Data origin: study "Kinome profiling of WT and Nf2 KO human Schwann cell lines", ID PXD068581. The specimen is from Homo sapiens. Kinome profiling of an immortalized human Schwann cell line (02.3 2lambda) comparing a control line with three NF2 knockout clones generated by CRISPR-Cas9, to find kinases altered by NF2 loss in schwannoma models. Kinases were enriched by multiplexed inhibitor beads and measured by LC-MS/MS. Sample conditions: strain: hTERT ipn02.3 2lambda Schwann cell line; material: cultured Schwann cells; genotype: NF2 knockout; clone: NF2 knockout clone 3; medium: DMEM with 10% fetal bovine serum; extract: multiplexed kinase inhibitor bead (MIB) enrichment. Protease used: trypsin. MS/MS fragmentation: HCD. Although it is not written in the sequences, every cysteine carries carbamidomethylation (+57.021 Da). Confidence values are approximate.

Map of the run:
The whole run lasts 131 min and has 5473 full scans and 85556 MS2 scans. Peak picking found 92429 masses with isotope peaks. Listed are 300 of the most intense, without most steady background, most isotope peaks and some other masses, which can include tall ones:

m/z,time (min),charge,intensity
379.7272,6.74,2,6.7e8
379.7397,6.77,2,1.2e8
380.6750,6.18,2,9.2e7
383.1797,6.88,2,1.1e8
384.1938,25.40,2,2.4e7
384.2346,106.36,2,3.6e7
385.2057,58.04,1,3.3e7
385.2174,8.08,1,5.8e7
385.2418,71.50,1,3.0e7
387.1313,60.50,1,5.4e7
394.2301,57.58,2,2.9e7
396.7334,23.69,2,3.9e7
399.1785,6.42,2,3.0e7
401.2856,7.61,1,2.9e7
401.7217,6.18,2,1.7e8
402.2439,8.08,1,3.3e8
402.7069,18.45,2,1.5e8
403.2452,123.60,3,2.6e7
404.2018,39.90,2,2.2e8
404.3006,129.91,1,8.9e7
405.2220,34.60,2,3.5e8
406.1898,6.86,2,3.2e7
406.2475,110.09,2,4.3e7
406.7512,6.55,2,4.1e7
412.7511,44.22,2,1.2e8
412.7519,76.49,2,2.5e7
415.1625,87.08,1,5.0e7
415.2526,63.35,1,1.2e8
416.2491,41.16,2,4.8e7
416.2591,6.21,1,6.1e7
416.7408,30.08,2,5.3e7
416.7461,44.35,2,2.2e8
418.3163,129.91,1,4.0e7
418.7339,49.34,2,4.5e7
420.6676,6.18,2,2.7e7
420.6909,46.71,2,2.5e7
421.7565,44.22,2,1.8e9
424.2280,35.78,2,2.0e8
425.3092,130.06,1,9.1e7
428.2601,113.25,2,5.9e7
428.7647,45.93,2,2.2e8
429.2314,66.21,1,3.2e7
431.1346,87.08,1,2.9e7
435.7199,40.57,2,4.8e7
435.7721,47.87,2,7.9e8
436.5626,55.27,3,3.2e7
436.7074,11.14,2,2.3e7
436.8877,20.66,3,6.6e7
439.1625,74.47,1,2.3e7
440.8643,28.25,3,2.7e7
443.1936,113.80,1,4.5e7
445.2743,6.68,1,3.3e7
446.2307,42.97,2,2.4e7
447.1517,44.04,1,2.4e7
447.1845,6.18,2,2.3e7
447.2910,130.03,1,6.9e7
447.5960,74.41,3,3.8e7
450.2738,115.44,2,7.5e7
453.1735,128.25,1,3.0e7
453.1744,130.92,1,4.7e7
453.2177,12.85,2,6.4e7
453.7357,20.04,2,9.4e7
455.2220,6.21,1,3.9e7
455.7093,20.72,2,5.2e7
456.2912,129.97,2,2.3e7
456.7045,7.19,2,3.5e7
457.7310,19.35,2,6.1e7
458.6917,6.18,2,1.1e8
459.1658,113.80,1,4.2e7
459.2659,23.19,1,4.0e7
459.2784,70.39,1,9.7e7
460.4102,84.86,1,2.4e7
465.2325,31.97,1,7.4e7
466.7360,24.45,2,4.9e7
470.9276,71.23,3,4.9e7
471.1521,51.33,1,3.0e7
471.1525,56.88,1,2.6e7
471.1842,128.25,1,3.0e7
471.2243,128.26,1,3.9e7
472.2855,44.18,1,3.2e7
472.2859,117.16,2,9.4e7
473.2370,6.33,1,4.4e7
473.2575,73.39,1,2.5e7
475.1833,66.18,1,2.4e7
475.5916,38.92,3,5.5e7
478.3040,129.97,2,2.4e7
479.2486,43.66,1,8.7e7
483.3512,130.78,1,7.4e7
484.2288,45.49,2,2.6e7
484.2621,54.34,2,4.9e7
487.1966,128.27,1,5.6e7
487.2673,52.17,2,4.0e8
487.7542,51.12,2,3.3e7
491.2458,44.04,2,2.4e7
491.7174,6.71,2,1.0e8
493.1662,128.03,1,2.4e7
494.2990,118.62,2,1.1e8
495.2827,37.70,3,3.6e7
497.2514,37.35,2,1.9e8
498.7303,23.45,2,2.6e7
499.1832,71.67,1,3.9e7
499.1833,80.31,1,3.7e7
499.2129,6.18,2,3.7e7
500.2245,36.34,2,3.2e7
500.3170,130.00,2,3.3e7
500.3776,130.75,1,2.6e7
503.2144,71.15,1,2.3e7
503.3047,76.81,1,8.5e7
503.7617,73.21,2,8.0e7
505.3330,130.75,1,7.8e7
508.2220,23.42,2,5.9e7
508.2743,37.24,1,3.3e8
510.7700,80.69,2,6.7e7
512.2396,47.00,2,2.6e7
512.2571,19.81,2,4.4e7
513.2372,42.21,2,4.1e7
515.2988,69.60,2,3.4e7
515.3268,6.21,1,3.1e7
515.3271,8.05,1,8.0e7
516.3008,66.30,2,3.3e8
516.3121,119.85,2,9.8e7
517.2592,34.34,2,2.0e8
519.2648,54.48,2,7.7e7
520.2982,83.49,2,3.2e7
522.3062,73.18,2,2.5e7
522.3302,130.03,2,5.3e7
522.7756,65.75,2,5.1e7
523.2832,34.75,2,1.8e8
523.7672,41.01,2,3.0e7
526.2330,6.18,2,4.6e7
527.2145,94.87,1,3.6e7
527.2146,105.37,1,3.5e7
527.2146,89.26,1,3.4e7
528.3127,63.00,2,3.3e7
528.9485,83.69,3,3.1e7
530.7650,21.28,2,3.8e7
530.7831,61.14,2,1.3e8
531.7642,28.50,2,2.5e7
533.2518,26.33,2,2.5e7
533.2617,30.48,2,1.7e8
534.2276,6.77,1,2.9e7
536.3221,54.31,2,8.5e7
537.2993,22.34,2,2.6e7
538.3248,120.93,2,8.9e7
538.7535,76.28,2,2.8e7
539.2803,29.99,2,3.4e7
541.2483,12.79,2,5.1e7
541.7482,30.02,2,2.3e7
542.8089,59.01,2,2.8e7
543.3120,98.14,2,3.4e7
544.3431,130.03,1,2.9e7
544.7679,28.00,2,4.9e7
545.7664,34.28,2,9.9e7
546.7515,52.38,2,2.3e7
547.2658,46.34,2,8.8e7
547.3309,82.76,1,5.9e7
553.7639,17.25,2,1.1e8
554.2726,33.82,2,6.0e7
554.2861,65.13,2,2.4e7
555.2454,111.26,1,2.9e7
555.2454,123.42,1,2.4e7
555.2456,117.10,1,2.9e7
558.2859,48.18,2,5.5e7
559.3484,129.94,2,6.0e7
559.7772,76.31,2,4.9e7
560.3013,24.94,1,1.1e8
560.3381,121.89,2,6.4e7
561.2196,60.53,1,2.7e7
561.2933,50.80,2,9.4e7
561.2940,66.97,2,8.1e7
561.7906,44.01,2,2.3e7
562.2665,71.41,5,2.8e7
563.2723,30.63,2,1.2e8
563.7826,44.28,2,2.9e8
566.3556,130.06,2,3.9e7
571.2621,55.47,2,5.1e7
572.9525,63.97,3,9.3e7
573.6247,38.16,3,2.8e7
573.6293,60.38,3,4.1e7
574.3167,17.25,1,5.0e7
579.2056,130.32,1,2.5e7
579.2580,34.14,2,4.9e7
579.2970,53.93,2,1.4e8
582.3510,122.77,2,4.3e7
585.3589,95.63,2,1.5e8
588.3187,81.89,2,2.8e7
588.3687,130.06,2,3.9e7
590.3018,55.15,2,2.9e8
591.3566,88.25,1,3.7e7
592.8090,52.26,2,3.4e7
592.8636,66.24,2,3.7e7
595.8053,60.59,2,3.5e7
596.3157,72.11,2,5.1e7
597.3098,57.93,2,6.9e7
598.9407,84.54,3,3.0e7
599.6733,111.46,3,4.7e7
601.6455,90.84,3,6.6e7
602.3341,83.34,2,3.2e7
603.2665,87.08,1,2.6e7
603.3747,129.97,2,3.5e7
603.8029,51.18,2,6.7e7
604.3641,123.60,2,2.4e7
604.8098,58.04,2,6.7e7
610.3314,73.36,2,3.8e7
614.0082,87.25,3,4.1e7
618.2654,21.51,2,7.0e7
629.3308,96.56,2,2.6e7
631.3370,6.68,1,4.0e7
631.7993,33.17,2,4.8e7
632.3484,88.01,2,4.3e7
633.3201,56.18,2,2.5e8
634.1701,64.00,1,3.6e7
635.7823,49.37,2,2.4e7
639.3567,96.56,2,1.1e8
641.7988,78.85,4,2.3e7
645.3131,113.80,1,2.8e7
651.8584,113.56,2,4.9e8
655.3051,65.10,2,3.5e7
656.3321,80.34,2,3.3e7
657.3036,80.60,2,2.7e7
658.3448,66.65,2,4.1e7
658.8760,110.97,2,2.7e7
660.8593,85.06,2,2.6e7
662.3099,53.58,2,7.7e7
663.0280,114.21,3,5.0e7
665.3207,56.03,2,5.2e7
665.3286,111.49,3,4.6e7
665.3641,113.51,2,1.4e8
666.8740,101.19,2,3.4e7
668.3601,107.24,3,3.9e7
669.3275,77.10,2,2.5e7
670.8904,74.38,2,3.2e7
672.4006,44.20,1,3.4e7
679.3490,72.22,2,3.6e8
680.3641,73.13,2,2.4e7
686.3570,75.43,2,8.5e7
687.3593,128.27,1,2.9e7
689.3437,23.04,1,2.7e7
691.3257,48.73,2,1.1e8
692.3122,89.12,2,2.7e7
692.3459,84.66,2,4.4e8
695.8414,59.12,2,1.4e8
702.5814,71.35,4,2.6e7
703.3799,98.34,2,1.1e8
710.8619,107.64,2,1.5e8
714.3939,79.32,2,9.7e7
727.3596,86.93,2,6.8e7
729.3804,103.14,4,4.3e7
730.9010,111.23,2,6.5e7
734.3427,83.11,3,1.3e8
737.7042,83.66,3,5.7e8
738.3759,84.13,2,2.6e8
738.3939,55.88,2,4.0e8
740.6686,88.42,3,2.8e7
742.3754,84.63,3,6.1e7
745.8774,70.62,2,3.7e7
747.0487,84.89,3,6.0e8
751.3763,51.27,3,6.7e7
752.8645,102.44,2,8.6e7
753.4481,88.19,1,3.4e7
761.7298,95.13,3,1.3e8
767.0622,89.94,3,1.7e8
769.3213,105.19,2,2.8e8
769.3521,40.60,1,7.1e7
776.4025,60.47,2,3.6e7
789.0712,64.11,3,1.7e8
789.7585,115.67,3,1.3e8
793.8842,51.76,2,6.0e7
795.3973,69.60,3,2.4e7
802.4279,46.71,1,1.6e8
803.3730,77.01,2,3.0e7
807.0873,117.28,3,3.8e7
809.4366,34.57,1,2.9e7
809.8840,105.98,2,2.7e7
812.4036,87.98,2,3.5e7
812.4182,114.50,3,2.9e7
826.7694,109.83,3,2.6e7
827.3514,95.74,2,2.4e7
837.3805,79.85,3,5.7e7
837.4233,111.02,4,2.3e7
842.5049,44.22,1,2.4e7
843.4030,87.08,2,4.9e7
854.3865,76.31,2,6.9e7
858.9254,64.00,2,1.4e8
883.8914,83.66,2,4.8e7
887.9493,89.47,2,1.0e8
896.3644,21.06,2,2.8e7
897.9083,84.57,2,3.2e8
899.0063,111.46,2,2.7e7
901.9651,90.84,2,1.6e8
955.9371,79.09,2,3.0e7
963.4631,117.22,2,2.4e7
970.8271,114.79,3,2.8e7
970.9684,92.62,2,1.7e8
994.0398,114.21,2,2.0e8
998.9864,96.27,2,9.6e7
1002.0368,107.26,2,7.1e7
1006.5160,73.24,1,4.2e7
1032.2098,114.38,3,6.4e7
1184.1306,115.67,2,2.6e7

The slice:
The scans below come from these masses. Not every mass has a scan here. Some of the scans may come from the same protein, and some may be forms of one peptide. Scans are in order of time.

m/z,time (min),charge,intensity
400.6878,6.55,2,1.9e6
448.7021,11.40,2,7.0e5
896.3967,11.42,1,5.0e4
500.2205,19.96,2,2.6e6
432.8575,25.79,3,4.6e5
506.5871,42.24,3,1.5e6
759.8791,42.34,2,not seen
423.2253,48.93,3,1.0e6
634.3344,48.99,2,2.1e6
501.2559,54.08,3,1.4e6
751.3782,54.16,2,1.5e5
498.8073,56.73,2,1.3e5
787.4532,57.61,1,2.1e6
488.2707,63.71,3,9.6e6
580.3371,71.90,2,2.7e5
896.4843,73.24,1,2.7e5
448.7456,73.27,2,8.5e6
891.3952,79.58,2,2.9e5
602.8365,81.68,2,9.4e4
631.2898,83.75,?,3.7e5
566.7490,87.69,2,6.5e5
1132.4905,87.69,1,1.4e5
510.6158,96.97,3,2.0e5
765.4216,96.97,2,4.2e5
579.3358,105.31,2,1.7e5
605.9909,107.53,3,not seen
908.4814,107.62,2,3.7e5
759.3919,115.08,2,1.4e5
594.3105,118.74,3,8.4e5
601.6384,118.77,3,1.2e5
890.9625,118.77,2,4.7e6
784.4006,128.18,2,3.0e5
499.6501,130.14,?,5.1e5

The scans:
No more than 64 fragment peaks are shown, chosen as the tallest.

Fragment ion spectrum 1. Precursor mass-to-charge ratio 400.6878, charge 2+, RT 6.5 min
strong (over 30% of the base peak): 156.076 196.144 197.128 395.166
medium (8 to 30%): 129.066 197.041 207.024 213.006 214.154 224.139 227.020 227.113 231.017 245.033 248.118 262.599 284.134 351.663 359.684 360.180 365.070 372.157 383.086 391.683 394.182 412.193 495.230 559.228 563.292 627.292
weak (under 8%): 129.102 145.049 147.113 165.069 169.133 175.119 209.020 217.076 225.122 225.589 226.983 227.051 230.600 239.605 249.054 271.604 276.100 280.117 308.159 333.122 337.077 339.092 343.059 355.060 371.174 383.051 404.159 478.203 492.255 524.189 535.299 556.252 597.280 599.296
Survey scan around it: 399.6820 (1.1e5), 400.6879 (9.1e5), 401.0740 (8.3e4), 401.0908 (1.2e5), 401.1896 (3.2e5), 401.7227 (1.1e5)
Proposed peptide: QIM(+15.99)QGAH - 99%
Interpreted peaks: 156.076 y1; 395.166 y4-NH3; 284.134 y3; 559.228 y5; 214.154 a2; 495.230 y5-CH4SO; 391.683 p-H2O^2; 372.157 b3-NH3; 248.118 y5-CH4SO^2; 227.113 y2; 224.139 b2-H2O; 394.182 y4-H2O; 412.193 y4; 627.292 b6-H2O; 280.117 y5^2; 556.252 b5-H2O; 271.604 y5-NH3^2; 404.159 int. M(+15.99)QGA; 333.122 int. M(+15.99)QG; 225.122 b2-NH3; 371.174 b3-H2O

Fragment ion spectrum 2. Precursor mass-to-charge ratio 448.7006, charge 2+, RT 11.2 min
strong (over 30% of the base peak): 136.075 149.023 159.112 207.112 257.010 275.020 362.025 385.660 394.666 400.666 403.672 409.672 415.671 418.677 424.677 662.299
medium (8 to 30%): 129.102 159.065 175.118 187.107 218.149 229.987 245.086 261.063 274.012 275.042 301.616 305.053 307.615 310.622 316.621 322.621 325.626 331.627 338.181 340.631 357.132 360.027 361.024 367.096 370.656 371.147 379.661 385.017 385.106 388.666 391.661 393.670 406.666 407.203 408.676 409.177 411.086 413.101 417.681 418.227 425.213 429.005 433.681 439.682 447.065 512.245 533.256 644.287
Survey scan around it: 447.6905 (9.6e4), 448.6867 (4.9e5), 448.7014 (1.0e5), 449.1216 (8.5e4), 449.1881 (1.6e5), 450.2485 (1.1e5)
Proposed peptide: AYEDAEAK - 99%
Interpreted peaks: 136.075 Imm-Y; 207.112 a2; 662.299 y6; 218.149 y2; 129.102 y1-H2O; 533.256 y5; 418.227 y4; 644.287 y6-H2O

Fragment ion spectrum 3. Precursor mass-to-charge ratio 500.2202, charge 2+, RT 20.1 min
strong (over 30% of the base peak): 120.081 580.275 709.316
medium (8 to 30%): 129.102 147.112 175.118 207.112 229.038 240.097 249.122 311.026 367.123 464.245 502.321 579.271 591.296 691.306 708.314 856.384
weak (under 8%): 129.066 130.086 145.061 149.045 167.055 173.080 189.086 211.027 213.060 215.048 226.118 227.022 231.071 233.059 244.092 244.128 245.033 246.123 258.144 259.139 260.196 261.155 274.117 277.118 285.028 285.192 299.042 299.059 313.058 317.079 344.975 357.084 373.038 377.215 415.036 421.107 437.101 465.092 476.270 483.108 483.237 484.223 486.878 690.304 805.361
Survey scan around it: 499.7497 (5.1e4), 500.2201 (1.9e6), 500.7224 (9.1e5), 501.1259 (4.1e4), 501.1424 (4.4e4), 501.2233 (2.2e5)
Proposed peptide: GSFEDSTTR - 99%
Interpreted peaks: 120.081 Imm-F; 579.271 y5; 708.314 y6; 464.245 y4; 175.118 y1; 274.117 b3-H2O; 145.061 b2; 690.304 y6-H2O; 377.215 y3; 259.139 y2-NH3

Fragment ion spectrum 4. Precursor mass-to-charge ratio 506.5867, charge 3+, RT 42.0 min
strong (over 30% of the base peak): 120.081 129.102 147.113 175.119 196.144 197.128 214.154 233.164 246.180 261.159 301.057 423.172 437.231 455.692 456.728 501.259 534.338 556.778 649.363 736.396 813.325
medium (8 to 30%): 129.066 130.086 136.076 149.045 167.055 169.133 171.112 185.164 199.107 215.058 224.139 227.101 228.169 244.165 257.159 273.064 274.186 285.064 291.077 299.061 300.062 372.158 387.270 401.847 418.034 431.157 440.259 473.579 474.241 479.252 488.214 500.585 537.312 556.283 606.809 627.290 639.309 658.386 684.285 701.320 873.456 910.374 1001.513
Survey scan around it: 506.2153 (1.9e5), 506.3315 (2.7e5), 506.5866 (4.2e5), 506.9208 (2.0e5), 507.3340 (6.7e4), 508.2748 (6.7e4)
Proposed peptide: QIM(+15.99)QGAHSDFIVR - 99%
Interpreted peaks: 736.396 y6; 175.119 y1; 556.778 y10-NH3^2; 534.338 y4; 437.231 y7^2; 214.154 a2; 120.081 Imm-F; 649.363 y5; 501.259 y9^2; 873.456 y7; 556.283 y10-H2O^2; 627.290 b6-H2O; 500.585 p-H2O^3; 224.139 b2-H2O; 274.186 y2; 1001.513 y9; 257.159 y2-NH3; 387.270 y3; 372.158 b3-NH3

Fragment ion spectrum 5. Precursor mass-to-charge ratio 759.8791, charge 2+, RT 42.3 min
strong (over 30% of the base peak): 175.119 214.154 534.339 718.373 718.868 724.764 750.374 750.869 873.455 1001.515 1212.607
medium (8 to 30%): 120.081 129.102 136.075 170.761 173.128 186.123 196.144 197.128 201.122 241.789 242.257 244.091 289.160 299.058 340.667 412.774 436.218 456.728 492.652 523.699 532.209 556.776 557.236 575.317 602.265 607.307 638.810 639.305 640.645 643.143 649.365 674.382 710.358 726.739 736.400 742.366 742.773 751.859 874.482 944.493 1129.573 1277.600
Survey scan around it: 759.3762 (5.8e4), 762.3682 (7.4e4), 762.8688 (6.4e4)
Proposed peptide: QIM(+15.99)QGAHSDFIVR selected as M+1 - 99%
Interpreted peaks: 175.119 y1; 750.869 p-NH3^2; 214.154 a2; 1001.515 y9; 534.339 y4; 873.455 y7; 1212.607 y11-CH4SO; 750.374 p-H2O^2; 944.493 y8; 649.365 y5; 557.236 b5-NH3; 1129.573 y10; 120.081 Imm-F; 639.305 y11^2 isotope; 638.810 y11^2; 736.400 y6; 556.776 y10-NH3^2

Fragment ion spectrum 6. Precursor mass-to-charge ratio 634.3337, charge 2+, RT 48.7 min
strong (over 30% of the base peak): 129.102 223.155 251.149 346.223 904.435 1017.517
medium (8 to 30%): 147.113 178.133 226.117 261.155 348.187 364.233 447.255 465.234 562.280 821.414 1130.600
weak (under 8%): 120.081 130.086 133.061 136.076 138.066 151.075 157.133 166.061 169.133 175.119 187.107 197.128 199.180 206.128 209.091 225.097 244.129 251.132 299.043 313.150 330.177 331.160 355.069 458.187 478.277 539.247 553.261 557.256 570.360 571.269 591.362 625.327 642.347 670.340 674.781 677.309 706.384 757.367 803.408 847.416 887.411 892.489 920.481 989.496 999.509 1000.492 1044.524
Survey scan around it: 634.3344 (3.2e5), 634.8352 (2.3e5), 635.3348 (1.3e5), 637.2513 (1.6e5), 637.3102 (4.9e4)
Proposed peptide: HLIGGLDDVSNK - 99%
Interpreted peaks: 251.149 b2; 223.155 a2; 1017.517 y10; 129.102 y1-H2O; 346.223 b3-H2O; 904.435 y9; 348.187 y3; 821.414 b8; 447.255 y4; 1130.600 y11; 364.233 b3; 261.155 y2; 147.113 y1; 562.280 y5; 920.481 b9; 706.384 b7; 244.129 y2-NH3; 677.309 y6; 130.086 y1-NH3; 591.362 b6; 478.277 b5; 1000.492 y10-NH3; 847.416 y8; 999.509 y10-H2O; 892.489 a9; 187.107 int. VS; 887.411 y9-NH3; 625.327 p-H2O^2; 331.160 y3-NH3; 989.496 b10-H2O; 330.177 y3-H2O; 803.408 b8-H2O

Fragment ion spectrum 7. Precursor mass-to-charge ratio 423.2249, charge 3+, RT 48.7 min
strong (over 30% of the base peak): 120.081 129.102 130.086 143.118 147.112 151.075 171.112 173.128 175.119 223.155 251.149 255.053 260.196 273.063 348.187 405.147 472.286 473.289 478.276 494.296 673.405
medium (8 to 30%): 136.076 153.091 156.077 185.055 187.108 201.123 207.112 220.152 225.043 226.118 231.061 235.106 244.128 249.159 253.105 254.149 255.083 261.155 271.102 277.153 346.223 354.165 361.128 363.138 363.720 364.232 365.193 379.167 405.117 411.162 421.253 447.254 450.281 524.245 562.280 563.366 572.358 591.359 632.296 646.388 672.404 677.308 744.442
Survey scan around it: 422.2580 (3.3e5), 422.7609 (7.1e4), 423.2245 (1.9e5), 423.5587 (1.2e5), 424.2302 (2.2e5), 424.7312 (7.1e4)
Same neutral mass as scan 6, at another charge and at about the same time. The peaks in common include that scan's b5, b6, y1, y2, y3, y4, y5 and y6.
Proposed peptide: HLIGGLDDVSNK - 99%
Interpreted peaks: 147.112 y1; 478.276 b5; 129.102 y1-H2O; 348.187 y3; 251.149 b2; 223.155 a2; 130.086 y1-NH3; 261.155 y2; 447.254 y4; 677.308 y6; 562.280 y5; 591.359 b6; 346.223 b3-H2O; 450.281 a5; 364.232 b3; 563.366 a6; 421.253 b4; 244.128 y2-NH3

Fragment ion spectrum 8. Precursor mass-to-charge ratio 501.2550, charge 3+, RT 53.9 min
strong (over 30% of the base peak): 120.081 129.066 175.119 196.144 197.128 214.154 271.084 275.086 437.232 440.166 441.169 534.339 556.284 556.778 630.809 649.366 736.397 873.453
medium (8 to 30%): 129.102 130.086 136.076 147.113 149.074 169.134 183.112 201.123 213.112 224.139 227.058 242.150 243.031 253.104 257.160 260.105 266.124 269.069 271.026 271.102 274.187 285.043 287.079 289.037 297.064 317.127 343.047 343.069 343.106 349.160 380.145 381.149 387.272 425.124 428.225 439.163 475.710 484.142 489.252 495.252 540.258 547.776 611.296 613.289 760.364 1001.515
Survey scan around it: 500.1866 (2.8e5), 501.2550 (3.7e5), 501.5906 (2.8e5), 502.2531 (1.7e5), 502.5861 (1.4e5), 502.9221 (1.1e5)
Against scan 4, the neutral mass is about 16.00 Da lighter. The peaks in common include scan 4's y2, y3, y4, y5, y6, y7, y7^2 and y9.
Proposed peptide: QIMQGAHSDFIVR - 99%
Interpreted peaks: 736.397 y6; 556.778 y10-NH3^2; 175.119 y1; 120.081 Imm-F; 214.154 a2; 534.339 y4; 437.232 y7^2; 556.284 y10-H2O^2; 649.366 y5; 129.066 int. GA; 630.809 y11^2; 873.453 y7; 1001.515 y9; 611.296 b6-H2O; 495.252 p-H2O^3; 224.139 b2-H2O; 428.225 y7-H2O^2; 260.105 int. MQ; 540.258 b5-H2O; 274.187 y2; 475.710 b9-H2O^2; 317.127 int. MQG; 242.150 b2; 387.272 y3; 266.124 int. GAH; 257.160 y2-NH3

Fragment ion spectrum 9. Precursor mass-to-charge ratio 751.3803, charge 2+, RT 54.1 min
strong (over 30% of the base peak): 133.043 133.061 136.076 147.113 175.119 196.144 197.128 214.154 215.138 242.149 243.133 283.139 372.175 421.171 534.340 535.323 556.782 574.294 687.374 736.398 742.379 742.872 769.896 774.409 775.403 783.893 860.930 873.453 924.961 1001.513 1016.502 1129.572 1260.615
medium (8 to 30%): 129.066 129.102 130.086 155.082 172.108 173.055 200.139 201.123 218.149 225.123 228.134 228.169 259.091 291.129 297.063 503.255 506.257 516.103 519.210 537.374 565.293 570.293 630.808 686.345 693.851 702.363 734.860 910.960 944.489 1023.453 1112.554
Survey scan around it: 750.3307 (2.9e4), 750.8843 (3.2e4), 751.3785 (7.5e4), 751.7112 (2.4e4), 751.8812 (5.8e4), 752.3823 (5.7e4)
Same neutral mass as scan 8, in a different charge state and at about the same time. Shared peaks include that scan's b2, y1, y4, y6, y7, y9 and y11^2.
Proposed peptide: QIMQGAHSDFIVR - 99%
Interpreted peaks: 742.872 p-NH3^2; 1001.513 y9; 1260.615 y11; 214.154 a2; 175.119 y1; 873.453 y7; 742.379 p-H2O^2; 736.398 y6; 242.149 b2; 1129.572 y10; 556.782 y10-NH3^2; 534.340 y4; 630.808 y11^2; 225.123 b2-NH3; 565.293 y10^2; 1112.554 y10-NH3; 944.489 y8

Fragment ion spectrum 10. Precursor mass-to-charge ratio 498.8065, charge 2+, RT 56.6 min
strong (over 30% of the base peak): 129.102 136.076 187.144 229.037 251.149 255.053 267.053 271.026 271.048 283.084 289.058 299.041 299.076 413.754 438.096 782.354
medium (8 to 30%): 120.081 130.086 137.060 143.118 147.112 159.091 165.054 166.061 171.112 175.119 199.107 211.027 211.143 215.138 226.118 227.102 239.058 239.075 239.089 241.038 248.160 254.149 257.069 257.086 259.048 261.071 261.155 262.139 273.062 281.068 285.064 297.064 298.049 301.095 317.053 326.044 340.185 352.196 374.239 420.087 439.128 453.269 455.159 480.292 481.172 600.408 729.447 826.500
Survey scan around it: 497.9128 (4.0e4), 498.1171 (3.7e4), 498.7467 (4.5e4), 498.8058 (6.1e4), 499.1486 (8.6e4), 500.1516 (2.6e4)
Proposed peptide: VAPEIILNK - 90%
Interpreted peaks: 413.754 y7^2; 129.102 y1-H2O; 143.118 a2; 147.112 y1; 729.447 y6; 600.408 y5; 130.086 y1-NH3; 171.112 b2; 826.500 y7; 261.155 y2; 374.239 y3

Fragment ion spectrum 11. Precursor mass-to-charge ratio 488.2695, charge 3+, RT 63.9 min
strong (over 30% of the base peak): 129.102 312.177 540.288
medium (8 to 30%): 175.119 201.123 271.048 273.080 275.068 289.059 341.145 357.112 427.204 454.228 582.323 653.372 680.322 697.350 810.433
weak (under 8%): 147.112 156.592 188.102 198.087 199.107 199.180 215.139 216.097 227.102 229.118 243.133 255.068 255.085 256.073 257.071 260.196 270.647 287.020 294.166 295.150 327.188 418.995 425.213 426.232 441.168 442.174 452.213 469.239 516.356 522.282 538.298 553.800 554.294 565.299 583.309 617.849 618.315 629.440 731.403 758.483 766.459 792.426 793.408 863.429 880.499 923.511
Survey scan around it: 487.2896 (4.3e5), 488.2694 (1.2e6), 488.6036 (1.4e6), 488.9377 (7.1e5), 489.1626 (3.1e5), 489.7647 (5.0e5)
Proposed peptide: DLKPENLILDHR - 99%
Interpreted peaks: 312.177 y2; 540.288 y4; 697.350 b6; 653.372 y5; 201.123 a2; 175.119 y1; 810.433 b7; 427.204 y3; 341.145 int. PEN; 454.228 int. PENL; 680.322 b6-NH3; 583.309 b5; 270.647 y4^2; 793.408 b7-NH3; 294.166 y2-H2O; 227.102 int. PE; 229.118 b2; 880.499 y7; 553.800 y9^2; 469.239 int. KPEN; 295.150 y2-NH3; 199.107 int. PE-CO; 522.282 y4-H2O; 766.459 y6; 156.592 y2^2; 617.849 y10^2; 792.426 b7-H2O; 327.188 y5^2; 923.511 b8; 565.299 b5-H2O

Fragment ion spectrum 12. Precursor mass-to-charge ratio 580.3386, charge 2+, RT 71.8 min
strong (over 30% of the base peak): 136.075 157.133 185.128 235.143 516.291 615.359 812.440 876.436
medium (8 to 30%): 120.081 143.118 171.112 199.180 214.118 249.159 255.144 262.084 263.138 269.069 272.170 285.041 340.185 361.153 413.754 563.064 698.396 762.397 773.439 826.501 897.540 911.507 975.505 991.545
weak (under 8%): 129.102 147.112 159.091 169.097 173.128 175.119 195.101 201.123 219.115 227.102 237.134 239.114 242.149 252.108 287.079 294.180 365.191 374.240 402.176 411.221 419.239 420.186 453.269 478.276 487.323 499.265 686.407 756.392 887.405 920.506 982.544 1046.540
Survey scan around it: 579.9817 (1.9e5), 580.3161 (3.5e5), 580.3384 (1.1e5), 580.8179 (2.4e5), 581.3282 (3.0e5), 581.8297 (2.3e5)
Compared with scan 10, the neutral mass is about 163.06 Da heavier. Recurring here: scan 10's y1, y3, y7 and y7^2.
Proposed peptide: YVAPEIILNK - 70%
Interpreted peaks: 136.075 Imm-Y; 235.143 a2; 263.138 b2; 413.754 y7^2; 826.501 y7; 897.540 y8; 374.240 y3; 147.112 y1; 129.102 y1-H2O; 487.323 y4

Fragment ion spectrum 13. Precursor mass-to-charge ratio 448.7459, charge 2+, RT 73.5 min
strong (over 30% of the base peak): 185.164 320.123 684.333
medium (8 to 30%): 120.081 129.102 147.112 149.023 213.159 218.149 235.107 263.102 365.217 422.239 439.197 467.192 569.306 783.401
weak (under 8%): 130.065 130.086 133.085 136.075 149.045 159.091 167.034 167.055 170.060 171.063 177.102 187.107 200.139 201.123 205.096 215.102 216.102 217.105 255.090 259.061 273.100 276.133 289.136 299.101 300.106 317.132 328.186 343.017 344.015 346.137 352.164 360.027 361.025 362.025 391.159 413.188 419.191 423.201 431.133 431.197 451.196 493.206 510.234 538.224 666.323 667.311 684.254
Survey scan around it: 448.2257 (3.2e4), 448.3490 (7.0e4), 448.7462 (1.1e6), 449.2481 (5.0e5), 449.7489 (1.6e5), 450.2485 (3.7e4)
Proposed peptide: LVDFGFAK - 99%
Interpreted peaks: 185.164 a2; 684.333 y6; 320.123 int. DFG; 218.149 y2; 569.306 y5; 783.401 y7; 120.081 Imm-F; 422.239 y4; 213.159 b2; 129.102 y1-H2O; 147.112 y1; 263.102 int. DF; 365.217 y3; 467.192 int. DFGF; 235.107 int. DF-CO; 352.164 int. FGF; 205.096 int. FG; 130.086 y1-NH3; 200.139 y2-H2O; 276.133 int. GFA; 328.186 b3; 177.102 int. FG-CO; 423.201 int. FGFA; 215.102 int. VD; 419.191 int. VDFG; 187.107 int. VD-CO; 666.323 y6-H2O; 667.311 y6-NH3; 201.123 y2-NH3

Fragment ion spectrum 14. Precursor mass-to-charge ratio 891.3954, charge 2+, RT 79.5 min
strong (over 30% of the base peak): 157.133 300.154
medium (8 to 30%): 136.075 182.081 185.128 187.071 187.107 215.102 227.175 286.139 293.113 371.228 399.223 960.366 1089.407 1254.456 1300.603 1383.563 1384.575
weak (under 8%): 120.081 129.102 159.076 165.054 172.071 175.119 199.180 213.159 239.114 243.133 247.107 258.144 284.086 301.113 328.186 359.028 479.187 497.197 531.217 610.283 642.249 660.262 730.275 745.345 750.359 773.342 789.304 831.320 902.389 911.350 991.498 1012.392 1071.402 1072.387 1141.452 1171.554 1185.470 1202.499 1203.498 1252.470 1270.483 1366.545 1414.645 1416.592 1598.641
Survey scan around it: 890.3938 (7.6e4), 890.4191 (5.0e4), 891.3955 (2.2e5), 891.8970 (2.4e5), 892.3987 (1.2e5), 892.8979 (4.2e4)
Proposed peptide: LADVLEETHYENGEY - 99%
Interpreted peaks: 300.154 b3; 157.133 a2; 182.081 y1; 136.075 Imm-Y; 371.228 a4; 185.128 b2; 187.107 int. DV-CO; 399.223 b4; 286.139 int. ADV; 293.113 y2-H2O; 187.071 int. AD; 1384.575 y11 isotope; 1300.603 b11; 215.102 int. DV; 1383.563 y11; 1270.483 y10; 328.186 int. DVL; 301.113 int. ENG; 213.159 int. VL; 911.350 y7; 172.071 int. NG; 1171.554 b10; 243.133 int. LE; 1366.545 y11-NH3; 1012.392 y8; 531.217 int. ETHY; 159.076 int. AD-CO; 497.197 int. EETH; 1414.645 b12; 1252.470 y10-H2O; 239.114 int. TH

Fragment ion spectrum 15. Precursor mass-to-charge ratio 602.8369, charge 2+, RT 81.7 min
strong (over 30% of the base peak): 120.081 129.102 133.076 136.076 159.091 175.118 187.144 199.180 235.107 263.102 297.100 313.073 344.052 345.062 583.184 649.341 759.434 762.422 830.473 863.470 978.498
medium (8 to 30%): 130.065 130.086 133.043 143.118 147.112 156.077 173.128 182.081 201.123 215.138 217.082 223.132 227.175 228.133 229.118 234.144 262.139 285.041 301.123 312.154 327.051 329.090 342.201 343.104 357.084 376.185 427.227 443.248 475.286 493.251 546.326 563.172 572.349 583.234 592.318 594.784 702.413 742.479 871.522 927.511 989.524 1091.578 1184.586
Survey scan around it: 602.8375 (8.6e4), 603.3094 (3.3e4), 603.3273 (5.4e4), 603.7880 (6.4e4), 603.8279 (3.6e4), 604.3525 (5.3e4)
Proposed peptide: IIDTLGVGGFGR - 99%
Interpreted peaks: 978.498 y10; 199.180 a2; 649.341 y7; 175.118 y1; 120.081 Imm-F; 863.470 y9; 762.422 y8; 227.175 b2; 493.251 y5; 1091.578 y11; 443.248 b4; 592.318 y6; 342.201 b3

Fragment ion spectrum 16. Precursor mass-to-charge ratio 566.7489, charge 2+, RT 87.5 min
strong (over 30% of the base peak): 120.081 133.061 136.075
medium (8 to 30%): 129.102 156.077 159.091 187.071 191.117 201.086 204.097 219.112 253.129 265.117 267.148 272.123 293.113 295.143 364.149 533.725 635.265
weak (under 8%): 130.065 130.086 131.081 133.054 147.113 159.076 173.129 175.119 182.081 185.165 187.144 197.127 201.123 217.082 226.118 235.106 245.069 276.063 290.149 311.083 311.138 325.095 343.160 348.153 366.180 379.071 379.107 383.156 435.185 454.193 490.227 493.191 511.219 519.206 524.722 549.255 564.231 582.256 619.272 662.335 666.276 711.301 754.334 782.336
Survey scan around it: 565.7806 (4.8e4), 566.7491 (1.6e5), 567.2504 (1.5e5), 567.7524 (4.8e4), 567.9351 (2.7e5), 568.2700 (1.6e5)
Proposed peptide: YEAEAAFFAN - 99%
Interpreted peaks: 120.081 Imm-F; 133.061 y1; 136.075 Imm-Y; 187.071 y2-NH3; 204.097 y2; 219.112 int. AF; 364.149 b3; 293.113 b2; 272.123 int. AEA; 265.117 a2; 201.086 int. EA; 295.143 int. FF; 635.265 b6; 267.148 int. FF-CO; 191.117 int. AF-CO; 366.180 int. AFF; 290.149 int. AAF; 343.160 int. AEAA; 564.231 b5; 754.334 a7; 782.336 b7; 493.191 b4

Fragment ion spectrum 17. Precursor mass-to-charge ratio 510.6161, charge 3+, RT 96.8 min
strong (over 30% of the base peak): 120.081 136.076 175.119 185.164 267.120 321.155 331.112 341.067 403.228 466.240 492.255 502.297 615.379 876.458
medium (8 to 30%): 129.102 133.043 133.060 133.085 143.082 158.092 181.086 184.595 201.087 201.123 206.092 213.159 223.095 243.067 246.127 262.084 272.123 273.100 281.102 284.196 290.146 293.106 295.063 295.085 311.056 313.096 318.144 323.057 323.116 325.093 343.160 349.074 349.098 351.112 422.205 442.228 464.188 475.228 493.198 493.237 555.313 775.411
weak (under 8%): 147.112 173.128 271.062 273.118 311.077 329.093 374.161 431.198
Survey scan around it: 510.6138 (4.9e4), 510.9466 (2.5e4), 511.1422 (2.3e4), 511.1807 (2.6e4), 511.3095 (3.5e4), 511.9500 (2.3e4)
Proposed peptide: VIAAEAVTCLVIDR - 99%
Interpreted peaks: 175.119 y1; 185.164 a2; 502.297 y4; 615.379 y5; 403.228 y3; 876.458 y7; 775.411 y6; 272.123 int. AAE; 213.159 b2; 133.043 Imm-C(cam); 158.092 y1-NH3; 343.160 int. AAEA; 555.313 b6; 284.196 b3; 290.146 y2; 273.118 y2-NH3

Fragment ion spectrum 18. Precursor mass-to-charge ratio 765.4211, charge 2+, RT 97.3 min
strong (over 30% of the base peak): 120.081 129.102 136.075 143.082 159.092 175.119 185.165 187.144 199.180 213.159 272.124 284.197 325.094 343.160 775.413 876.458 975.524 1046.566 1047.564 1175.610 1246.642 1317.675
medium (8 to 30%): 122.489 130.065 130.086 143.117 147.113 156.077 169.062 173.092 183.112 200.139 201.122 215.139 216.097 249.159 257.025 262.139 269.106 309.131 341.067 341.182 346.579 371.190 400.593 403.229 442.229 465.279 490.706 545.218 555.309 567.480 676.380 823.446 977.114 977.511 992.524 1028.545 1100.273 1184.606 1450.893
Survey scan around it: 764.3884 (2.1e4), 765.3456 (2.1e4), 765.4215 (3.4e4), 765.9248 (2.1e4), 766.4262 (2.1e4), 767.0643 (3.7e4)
Same neutral mass as scan 17, in a different charge state. Shared peaks include that scan's b2, b3, b6, y1, y3, y6 and y7.
Proposed peptide: VIAAEAVTCLVIDR - 99%
Interpreted peaks: 876.458 y7; 185.165 a2; 213.159 b2; 1317.675 y12; 975.524 y8; 284.197 b3; 175.119 y1; 1047.564 y9 isotope; 1046.566 y9; 1175.610 y10; 272.124 int. AAE; 1246.642 y11; 343.160 int. AAEA; 775.413 y6; 403.229 y3; 555.309 b6; 1028.545 b10; 371.190 int. AEAV

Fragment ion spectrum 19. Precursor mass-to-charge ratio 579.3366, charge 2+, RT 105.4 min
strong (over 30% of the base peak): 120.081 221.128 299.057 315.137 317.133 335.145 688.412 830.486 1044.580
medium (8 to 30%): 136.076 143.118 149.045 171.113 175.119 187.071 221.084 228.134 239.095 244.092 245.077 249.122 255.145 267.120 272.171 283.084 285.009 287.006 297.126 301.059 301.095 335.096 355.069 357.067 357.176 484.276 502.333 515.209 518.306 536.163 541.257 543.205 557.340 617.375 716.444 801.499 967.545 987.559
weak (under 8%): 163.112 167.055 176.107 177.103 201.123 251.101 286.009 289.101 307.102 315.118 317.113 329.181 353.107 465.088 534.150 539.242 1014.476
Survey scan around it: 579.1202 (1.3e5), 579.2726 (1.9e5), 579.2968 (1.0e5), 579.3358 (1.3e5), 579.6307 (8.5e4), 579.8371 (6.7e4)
Proposed peptide: LGGELWTILR - 99%
Interpreted peaks: 688.412 y5; 1044.580 y9; 502.333 y4; 801.499 y6; 987.559 y8; 175.119 y1; 228.134 b3; 171.113 b2; 357.176 b4; 143.118 a2; 329.181 a4

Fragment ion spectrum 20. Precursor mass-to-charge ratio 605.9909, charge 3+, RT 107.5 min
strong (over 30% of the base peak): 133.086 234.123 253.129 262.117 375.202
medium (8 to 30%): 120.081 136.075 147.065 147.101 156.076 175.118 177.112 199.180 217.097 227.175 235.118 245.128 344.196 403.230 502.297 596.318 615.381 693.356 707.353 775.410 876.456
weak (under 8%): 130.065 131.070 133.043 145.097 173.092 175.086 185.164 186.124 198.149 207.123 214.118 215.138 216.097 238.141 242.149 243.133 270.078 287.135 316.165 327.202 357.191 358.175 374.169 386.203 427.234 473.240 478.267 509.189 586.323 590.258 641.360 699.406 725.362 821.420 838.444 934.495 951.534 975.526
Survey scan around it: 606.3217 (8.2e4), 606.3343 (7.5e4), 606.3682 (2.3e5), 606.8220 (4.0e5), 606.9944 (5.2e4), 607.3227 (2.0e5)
Against scan 18, the neutral mass is about 286.12 Da heavier. Shared peaks include scan 18's y1, y3, y6, y7 and y8.
Proposed peptide: TANVIAAEAVTCLVIDR - 99%
Interpreted peaks: 876.456 y7; 502.297 y4; 775.410 y6; 175.118 y1; 615.381 y5; 403.230 y3; 145.097 a2; 386.203 b4; 975.526 y8; 173.092 b2; 287.135 b3; 641.360 b7; 133.043 Imm-C(cam)

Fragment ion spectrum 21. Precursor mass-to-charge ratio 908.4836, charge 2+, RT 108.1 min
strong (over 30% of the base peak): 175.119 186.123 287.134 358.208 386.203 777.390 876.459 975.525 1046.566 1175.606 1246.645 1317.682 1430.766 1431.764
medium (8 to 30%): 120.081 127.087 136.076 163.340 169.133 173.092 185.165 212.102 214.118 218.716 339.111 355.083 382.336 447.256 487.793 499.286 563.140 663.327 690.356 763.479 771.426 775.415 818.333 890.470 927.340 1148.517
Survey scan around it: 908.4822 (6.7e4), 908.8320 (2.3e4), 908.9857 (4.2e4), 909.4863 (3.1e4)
Same neutral mass as scan 20, in a different charge state. Shared peaks include that scan's b2, b3, b4, y1, y6, y7 and y8.
Proposed peptide: TANVIAAEAVTCLVIDR - 99%
Interpreted peaks: 1317.682 y12; 287.134 b3; 1246.645 y11; 1046.566 y9; 186.123 int. NV-CO; 1431.764 y13 isotope; 1430.766 y13; 358.208 a4; 386.203 b4; 876.459 y7; 175.119 y1; 1175.606 y10; 975.525 y8; 214.118 int. NV; 173.092 b2; 775.415 y6; 499.286 b5

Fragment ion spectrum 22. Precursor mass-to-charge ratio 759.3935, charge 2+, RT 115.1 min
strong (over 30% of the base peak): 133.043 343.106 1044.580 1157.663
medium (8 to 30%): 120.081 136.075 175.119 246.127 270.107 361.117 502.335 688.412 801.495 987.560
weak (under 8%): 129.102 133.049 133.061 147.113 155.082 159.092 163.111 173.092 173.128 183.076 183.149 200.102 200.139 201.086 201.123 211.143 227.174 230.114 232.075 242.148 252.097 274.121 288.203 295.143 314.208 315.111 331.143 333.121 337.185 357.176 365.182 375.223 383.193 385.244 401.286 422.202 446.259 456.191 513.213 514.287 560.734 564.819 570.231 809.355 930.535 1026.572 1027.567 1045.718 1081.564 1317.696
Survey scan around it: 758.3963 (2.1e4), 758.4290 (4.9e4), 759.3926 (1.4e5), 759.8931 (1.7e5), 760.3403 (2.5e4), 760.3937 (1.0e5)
Against scan 19, this peptide measures about 360.11 Da heavier. Shared peaks include that scan's y1, y4, y5, y6, y8 and y9.
Proposed peptide: EACLGGELWTILR - 99%
Interpreted peaks: 1044.580 y9; 133.043 Imm-C(cam); 343.106 b3-H2O; 1157.663 y10; 361.117 b3; 987.560 y8; 688.412 y5; 801.495 y6; 175.119 y1; 246.127 int. CL-CO; 502.335 y4; 183.076 b2-H2O; 1317.696 y11; 401.286 y3; 173.092 a2; 274.121 int. CL; 288.203 y2; 159.092 Imm-W; 513.213 b5-H2O; 930.535 y7; 201.086 b2; 333.121 a3; 227.174 int. IL; 1027.567 y9-H2O isotope; 456.191 b4-H2O; 1026.572 y9-H2O; 357.176 int. LGGE; 570.231 b6-H2O; 232.075 int. AC; 331.143 int. CLG

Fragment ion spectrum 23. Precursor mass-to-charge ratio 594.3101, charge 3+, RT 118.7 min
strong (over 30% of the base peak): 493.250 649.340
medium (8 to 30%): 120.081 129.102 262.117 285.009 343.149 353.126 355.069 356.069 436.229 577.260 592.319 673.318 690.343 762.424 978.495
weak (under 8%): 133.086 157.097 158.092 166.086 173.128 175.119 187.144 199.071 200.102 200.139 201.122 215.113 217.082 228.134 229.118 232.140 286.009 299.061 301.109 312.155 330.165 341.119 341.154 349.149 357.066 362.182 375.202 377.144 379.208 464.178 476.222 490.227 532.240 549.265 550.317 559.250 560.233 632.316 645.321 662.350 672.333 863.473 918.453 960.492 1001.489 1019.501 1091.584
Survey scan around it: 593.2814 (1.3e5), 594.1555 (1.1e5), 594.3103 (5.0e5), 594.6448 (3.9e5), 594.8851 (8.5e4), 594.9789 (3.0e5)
Compared with scan 15, this peptide measures about 576.25 Da heavier. Shared peaks include scan 15's y1, y5, y6, y7, y8, y9, y10 and y11. Moved by the same mass: scan 15's b3 to 918.453 (b8 here), b4 to 1019.501 (b9 here).
Proposed peptide: LSDFNIIDTLGVGGFGR - 99%
Interpreted peaks: 649.340 y7; 493.250 y5; 690.343 b6; 592.319 y6; 577.260 b5; 436.229 y4; 120.081 Imm-F; 129.102 int. GV-CO; 978.495 y10; 762.424 y8; 673.318 b6-NH3; 262.117 int. FN; 863.473 y9; 560.233 b5-NH3; 201.122 b2; 173.128 a2; 215.113 y2-NH3; 377.144 int. DFN; 312.155 int. IDT-H2O; 175.119 y1; 490.227 int. DFNI; 662.350 a6; 672.333 b6-H2O; 549.265 a5; 228.134 int. NI; 476.222 y5-NH3; 229.118 int. ID; 157.097 int. GV; 464.178 int. SDFN; 918.453 b8; 158.092 y1-NH3; 375.202 int. FNI; 1001.489 b9-H2O; 1091.584 y11; 379.208 y3; 199.071 int. DT-H2O; 200.139 int. NI-CO; 362.182 y3-NH3; 330.165 int. IDT; 232.140 y2; 960.492 y10-H2O; 1019.501 b9; 632.316 y7-NH3; 559.250 b5-H2O; 217.082 int. DT

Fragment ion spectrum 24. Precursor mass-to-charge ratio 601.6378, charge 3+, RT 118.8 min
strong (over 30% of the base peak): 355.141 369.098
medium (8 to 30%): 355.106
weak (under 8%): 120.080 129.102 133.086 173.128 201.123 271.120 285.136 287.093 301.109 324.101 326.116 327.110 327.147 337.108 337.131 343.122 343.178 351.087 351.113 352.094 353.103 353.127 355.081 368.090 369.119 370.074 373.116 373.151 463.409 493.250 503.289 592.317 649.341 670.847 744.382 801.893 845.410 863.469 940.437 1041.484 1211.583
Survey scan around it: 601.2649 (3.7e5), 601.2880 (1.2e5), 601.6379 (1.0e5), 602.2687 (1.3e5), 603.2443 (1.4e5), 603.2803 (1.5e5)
Proposed peptide: LSDFNIIDTLGVGGFGR, carrying a sodium ion in place of a proton (+21.982 Da) at an undetermined site - 40%
Interpreted peaks: 493.250 y5; 649.341 y7; 845.410 y16^2; 801.893 y15^2; 744.382 y14^2; 173.128 a2; 120.080 Imm-F; 670.847 y13^2; 940.437 b8; 201.123 b2; 1041.484 b9; 863.469 y9; 592.317 y6; 1211.583 b11

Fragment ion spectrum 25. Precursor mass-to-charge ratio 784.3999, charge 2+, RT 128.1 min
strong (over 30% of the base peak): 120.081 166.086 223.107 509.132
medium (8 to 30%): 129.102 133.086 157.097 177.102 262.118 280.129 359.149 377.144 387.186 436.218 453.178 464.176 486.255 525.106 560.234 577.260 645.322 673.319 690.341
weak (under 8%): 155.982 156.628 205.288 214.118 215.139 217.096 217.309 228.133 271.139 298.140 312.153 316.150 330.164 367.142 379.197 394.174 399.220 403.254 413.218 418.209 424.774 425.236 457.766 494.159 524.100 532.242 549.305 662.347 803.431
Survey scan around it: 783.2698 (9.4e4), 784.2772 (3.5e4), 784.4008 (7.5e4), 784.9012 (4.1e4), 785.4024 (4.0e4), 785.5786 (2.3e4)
Relative to scan 23, the neutral mass is about 213.12 Da lighter. Shared peaks include that scan's b5 and b6. Shifted by that mass: that scan's y3 to 166.086 (y1 here), y4 to 223.107 (y2 here), y5 to 280.129 (y3 here), y6 to 379.197 (y4 here), y7 to 436.218 (y5 here).
Proposed peptide: LSDFNIIDTLGVGGF - 99%
Interpreted peaks: 166.086 y1; 120.081 Imm-F; 223.107 y2; 690.341 b6; 280.129 y3; 577.260 b5; 387.186 int. DTLG; 464.176 int. SDFN; 262.118 y3-H2O; 560.234 b5-NH3; 157.097 int. GV; 673.319 b6-NH3; 377.144 int. DFN; 129.102 int. GV-CO; 436.218 y5; 379.197 y4; 228.133 int. NI; 662.347 a6; 298.140 b3-H2O; 214.118 int. GVG; 316.150 b3; 803.431 b7; 330.164 int. IDT; 549.305 y6; 312.153 int. IDT-H2O; 215.139 int. TL; 271.139 int. GVGG

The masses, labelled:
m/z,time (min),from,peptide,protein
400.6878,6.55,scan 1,QIM(+15.99)QGAH,PRKG1
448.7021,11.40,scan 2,AYEDAEAK,PRKG1
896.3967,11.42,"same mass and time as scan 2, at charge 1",AYEDAEAK,PRKG1
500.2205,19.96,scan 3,GSFEDSTTR,PRKG1
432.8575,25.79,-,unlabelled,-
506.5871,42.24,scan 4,QIM(+15.99)QGAHSDFIVR,PRKG1
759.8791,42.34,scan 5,QIM(+15.99)QGAHSDFIVR selected as M+1,PRKG1
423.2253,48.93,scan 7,HLIGGLDDVSNK,PRKG1
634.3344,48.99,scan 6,HLIGGLDDVSNK,PRKG1
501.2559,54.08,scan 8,QIMQGAHSDFIVR,PRKG1
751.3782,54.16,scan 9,QIMQGAHSDFIVR,PRKG1
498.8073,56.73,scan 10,VAPEIILNK,PRKG1
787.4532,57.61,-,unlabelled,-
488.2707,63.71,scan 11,DLKPENLILDHR,PRKG1
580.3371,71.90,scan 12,YVAPEIILNK (uncertain),"PRKG1, if the peptide is right"
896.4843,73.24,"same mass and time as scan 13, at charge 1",LVDFGFAK,PRKG1 (or a close relative)
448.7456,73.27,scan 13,LVDFGFAK,PRKG1 (or a close relative)
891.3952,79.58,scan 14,LADVLEETHYENGEY,PRKG1
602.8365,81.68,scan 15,IIDTLGVGGFGR,PRKG1
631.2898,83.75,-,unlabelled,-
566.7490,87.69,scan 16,YEAEAAFFAN,PRKG1
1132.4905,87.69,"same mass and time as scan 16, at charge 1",YEAEAAFFAN,PRKG1
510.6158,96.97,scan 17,VIAAEAVTCLVIDR,PRKG1
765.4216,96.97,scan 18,VIAAEAVTCLVIDR,PRKG1
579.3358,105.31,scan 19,LGGELWTILR,PRKG1
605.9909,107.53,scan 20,TANVIAAEAVTCLVIDR,PRKG1
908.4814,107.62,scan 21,TANVIAAEAVTCLVIDR,PRKG1
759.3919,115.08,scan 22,EACLGGELWTILR,PRKG1
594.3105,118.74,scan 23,LSDFNIIDTLGVGGFGR,PRKG1
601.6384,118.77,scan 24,"LSDFNIIDTLGVGGFGR and a sodium ion in place of a proton (+21.982 Da), position not fixed by the fragments (only a guess)","PRKG1, if the peptide is right"
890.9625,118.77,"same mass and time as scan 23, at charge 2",LSDFNIIDTLGVGGFGR,PRKG1
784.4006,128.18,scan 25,LSDFNIIDTLGVGGF,PRKG1
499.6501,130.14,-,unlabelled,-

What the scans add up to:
- Scans 1, 2, 3, 4, 5, 6, 7, 8, 9, 10, 11, 13, 14, 15, 16, 17, 18, 19, 20, 21, 22, 23 and 25: 17 peptides of cGMP-dependent protein kinase 1 (PRKG1, Q13976). These scans cover residues 233-247, 302-318, 323-342, 345-354, 357-373, 411-423, 439-451, 454-462, 484-495, 500-507 and 525-533 of its 671 residues. 1 of the peptides could also come from a close relative. Scans 12 and 24 may belong here too.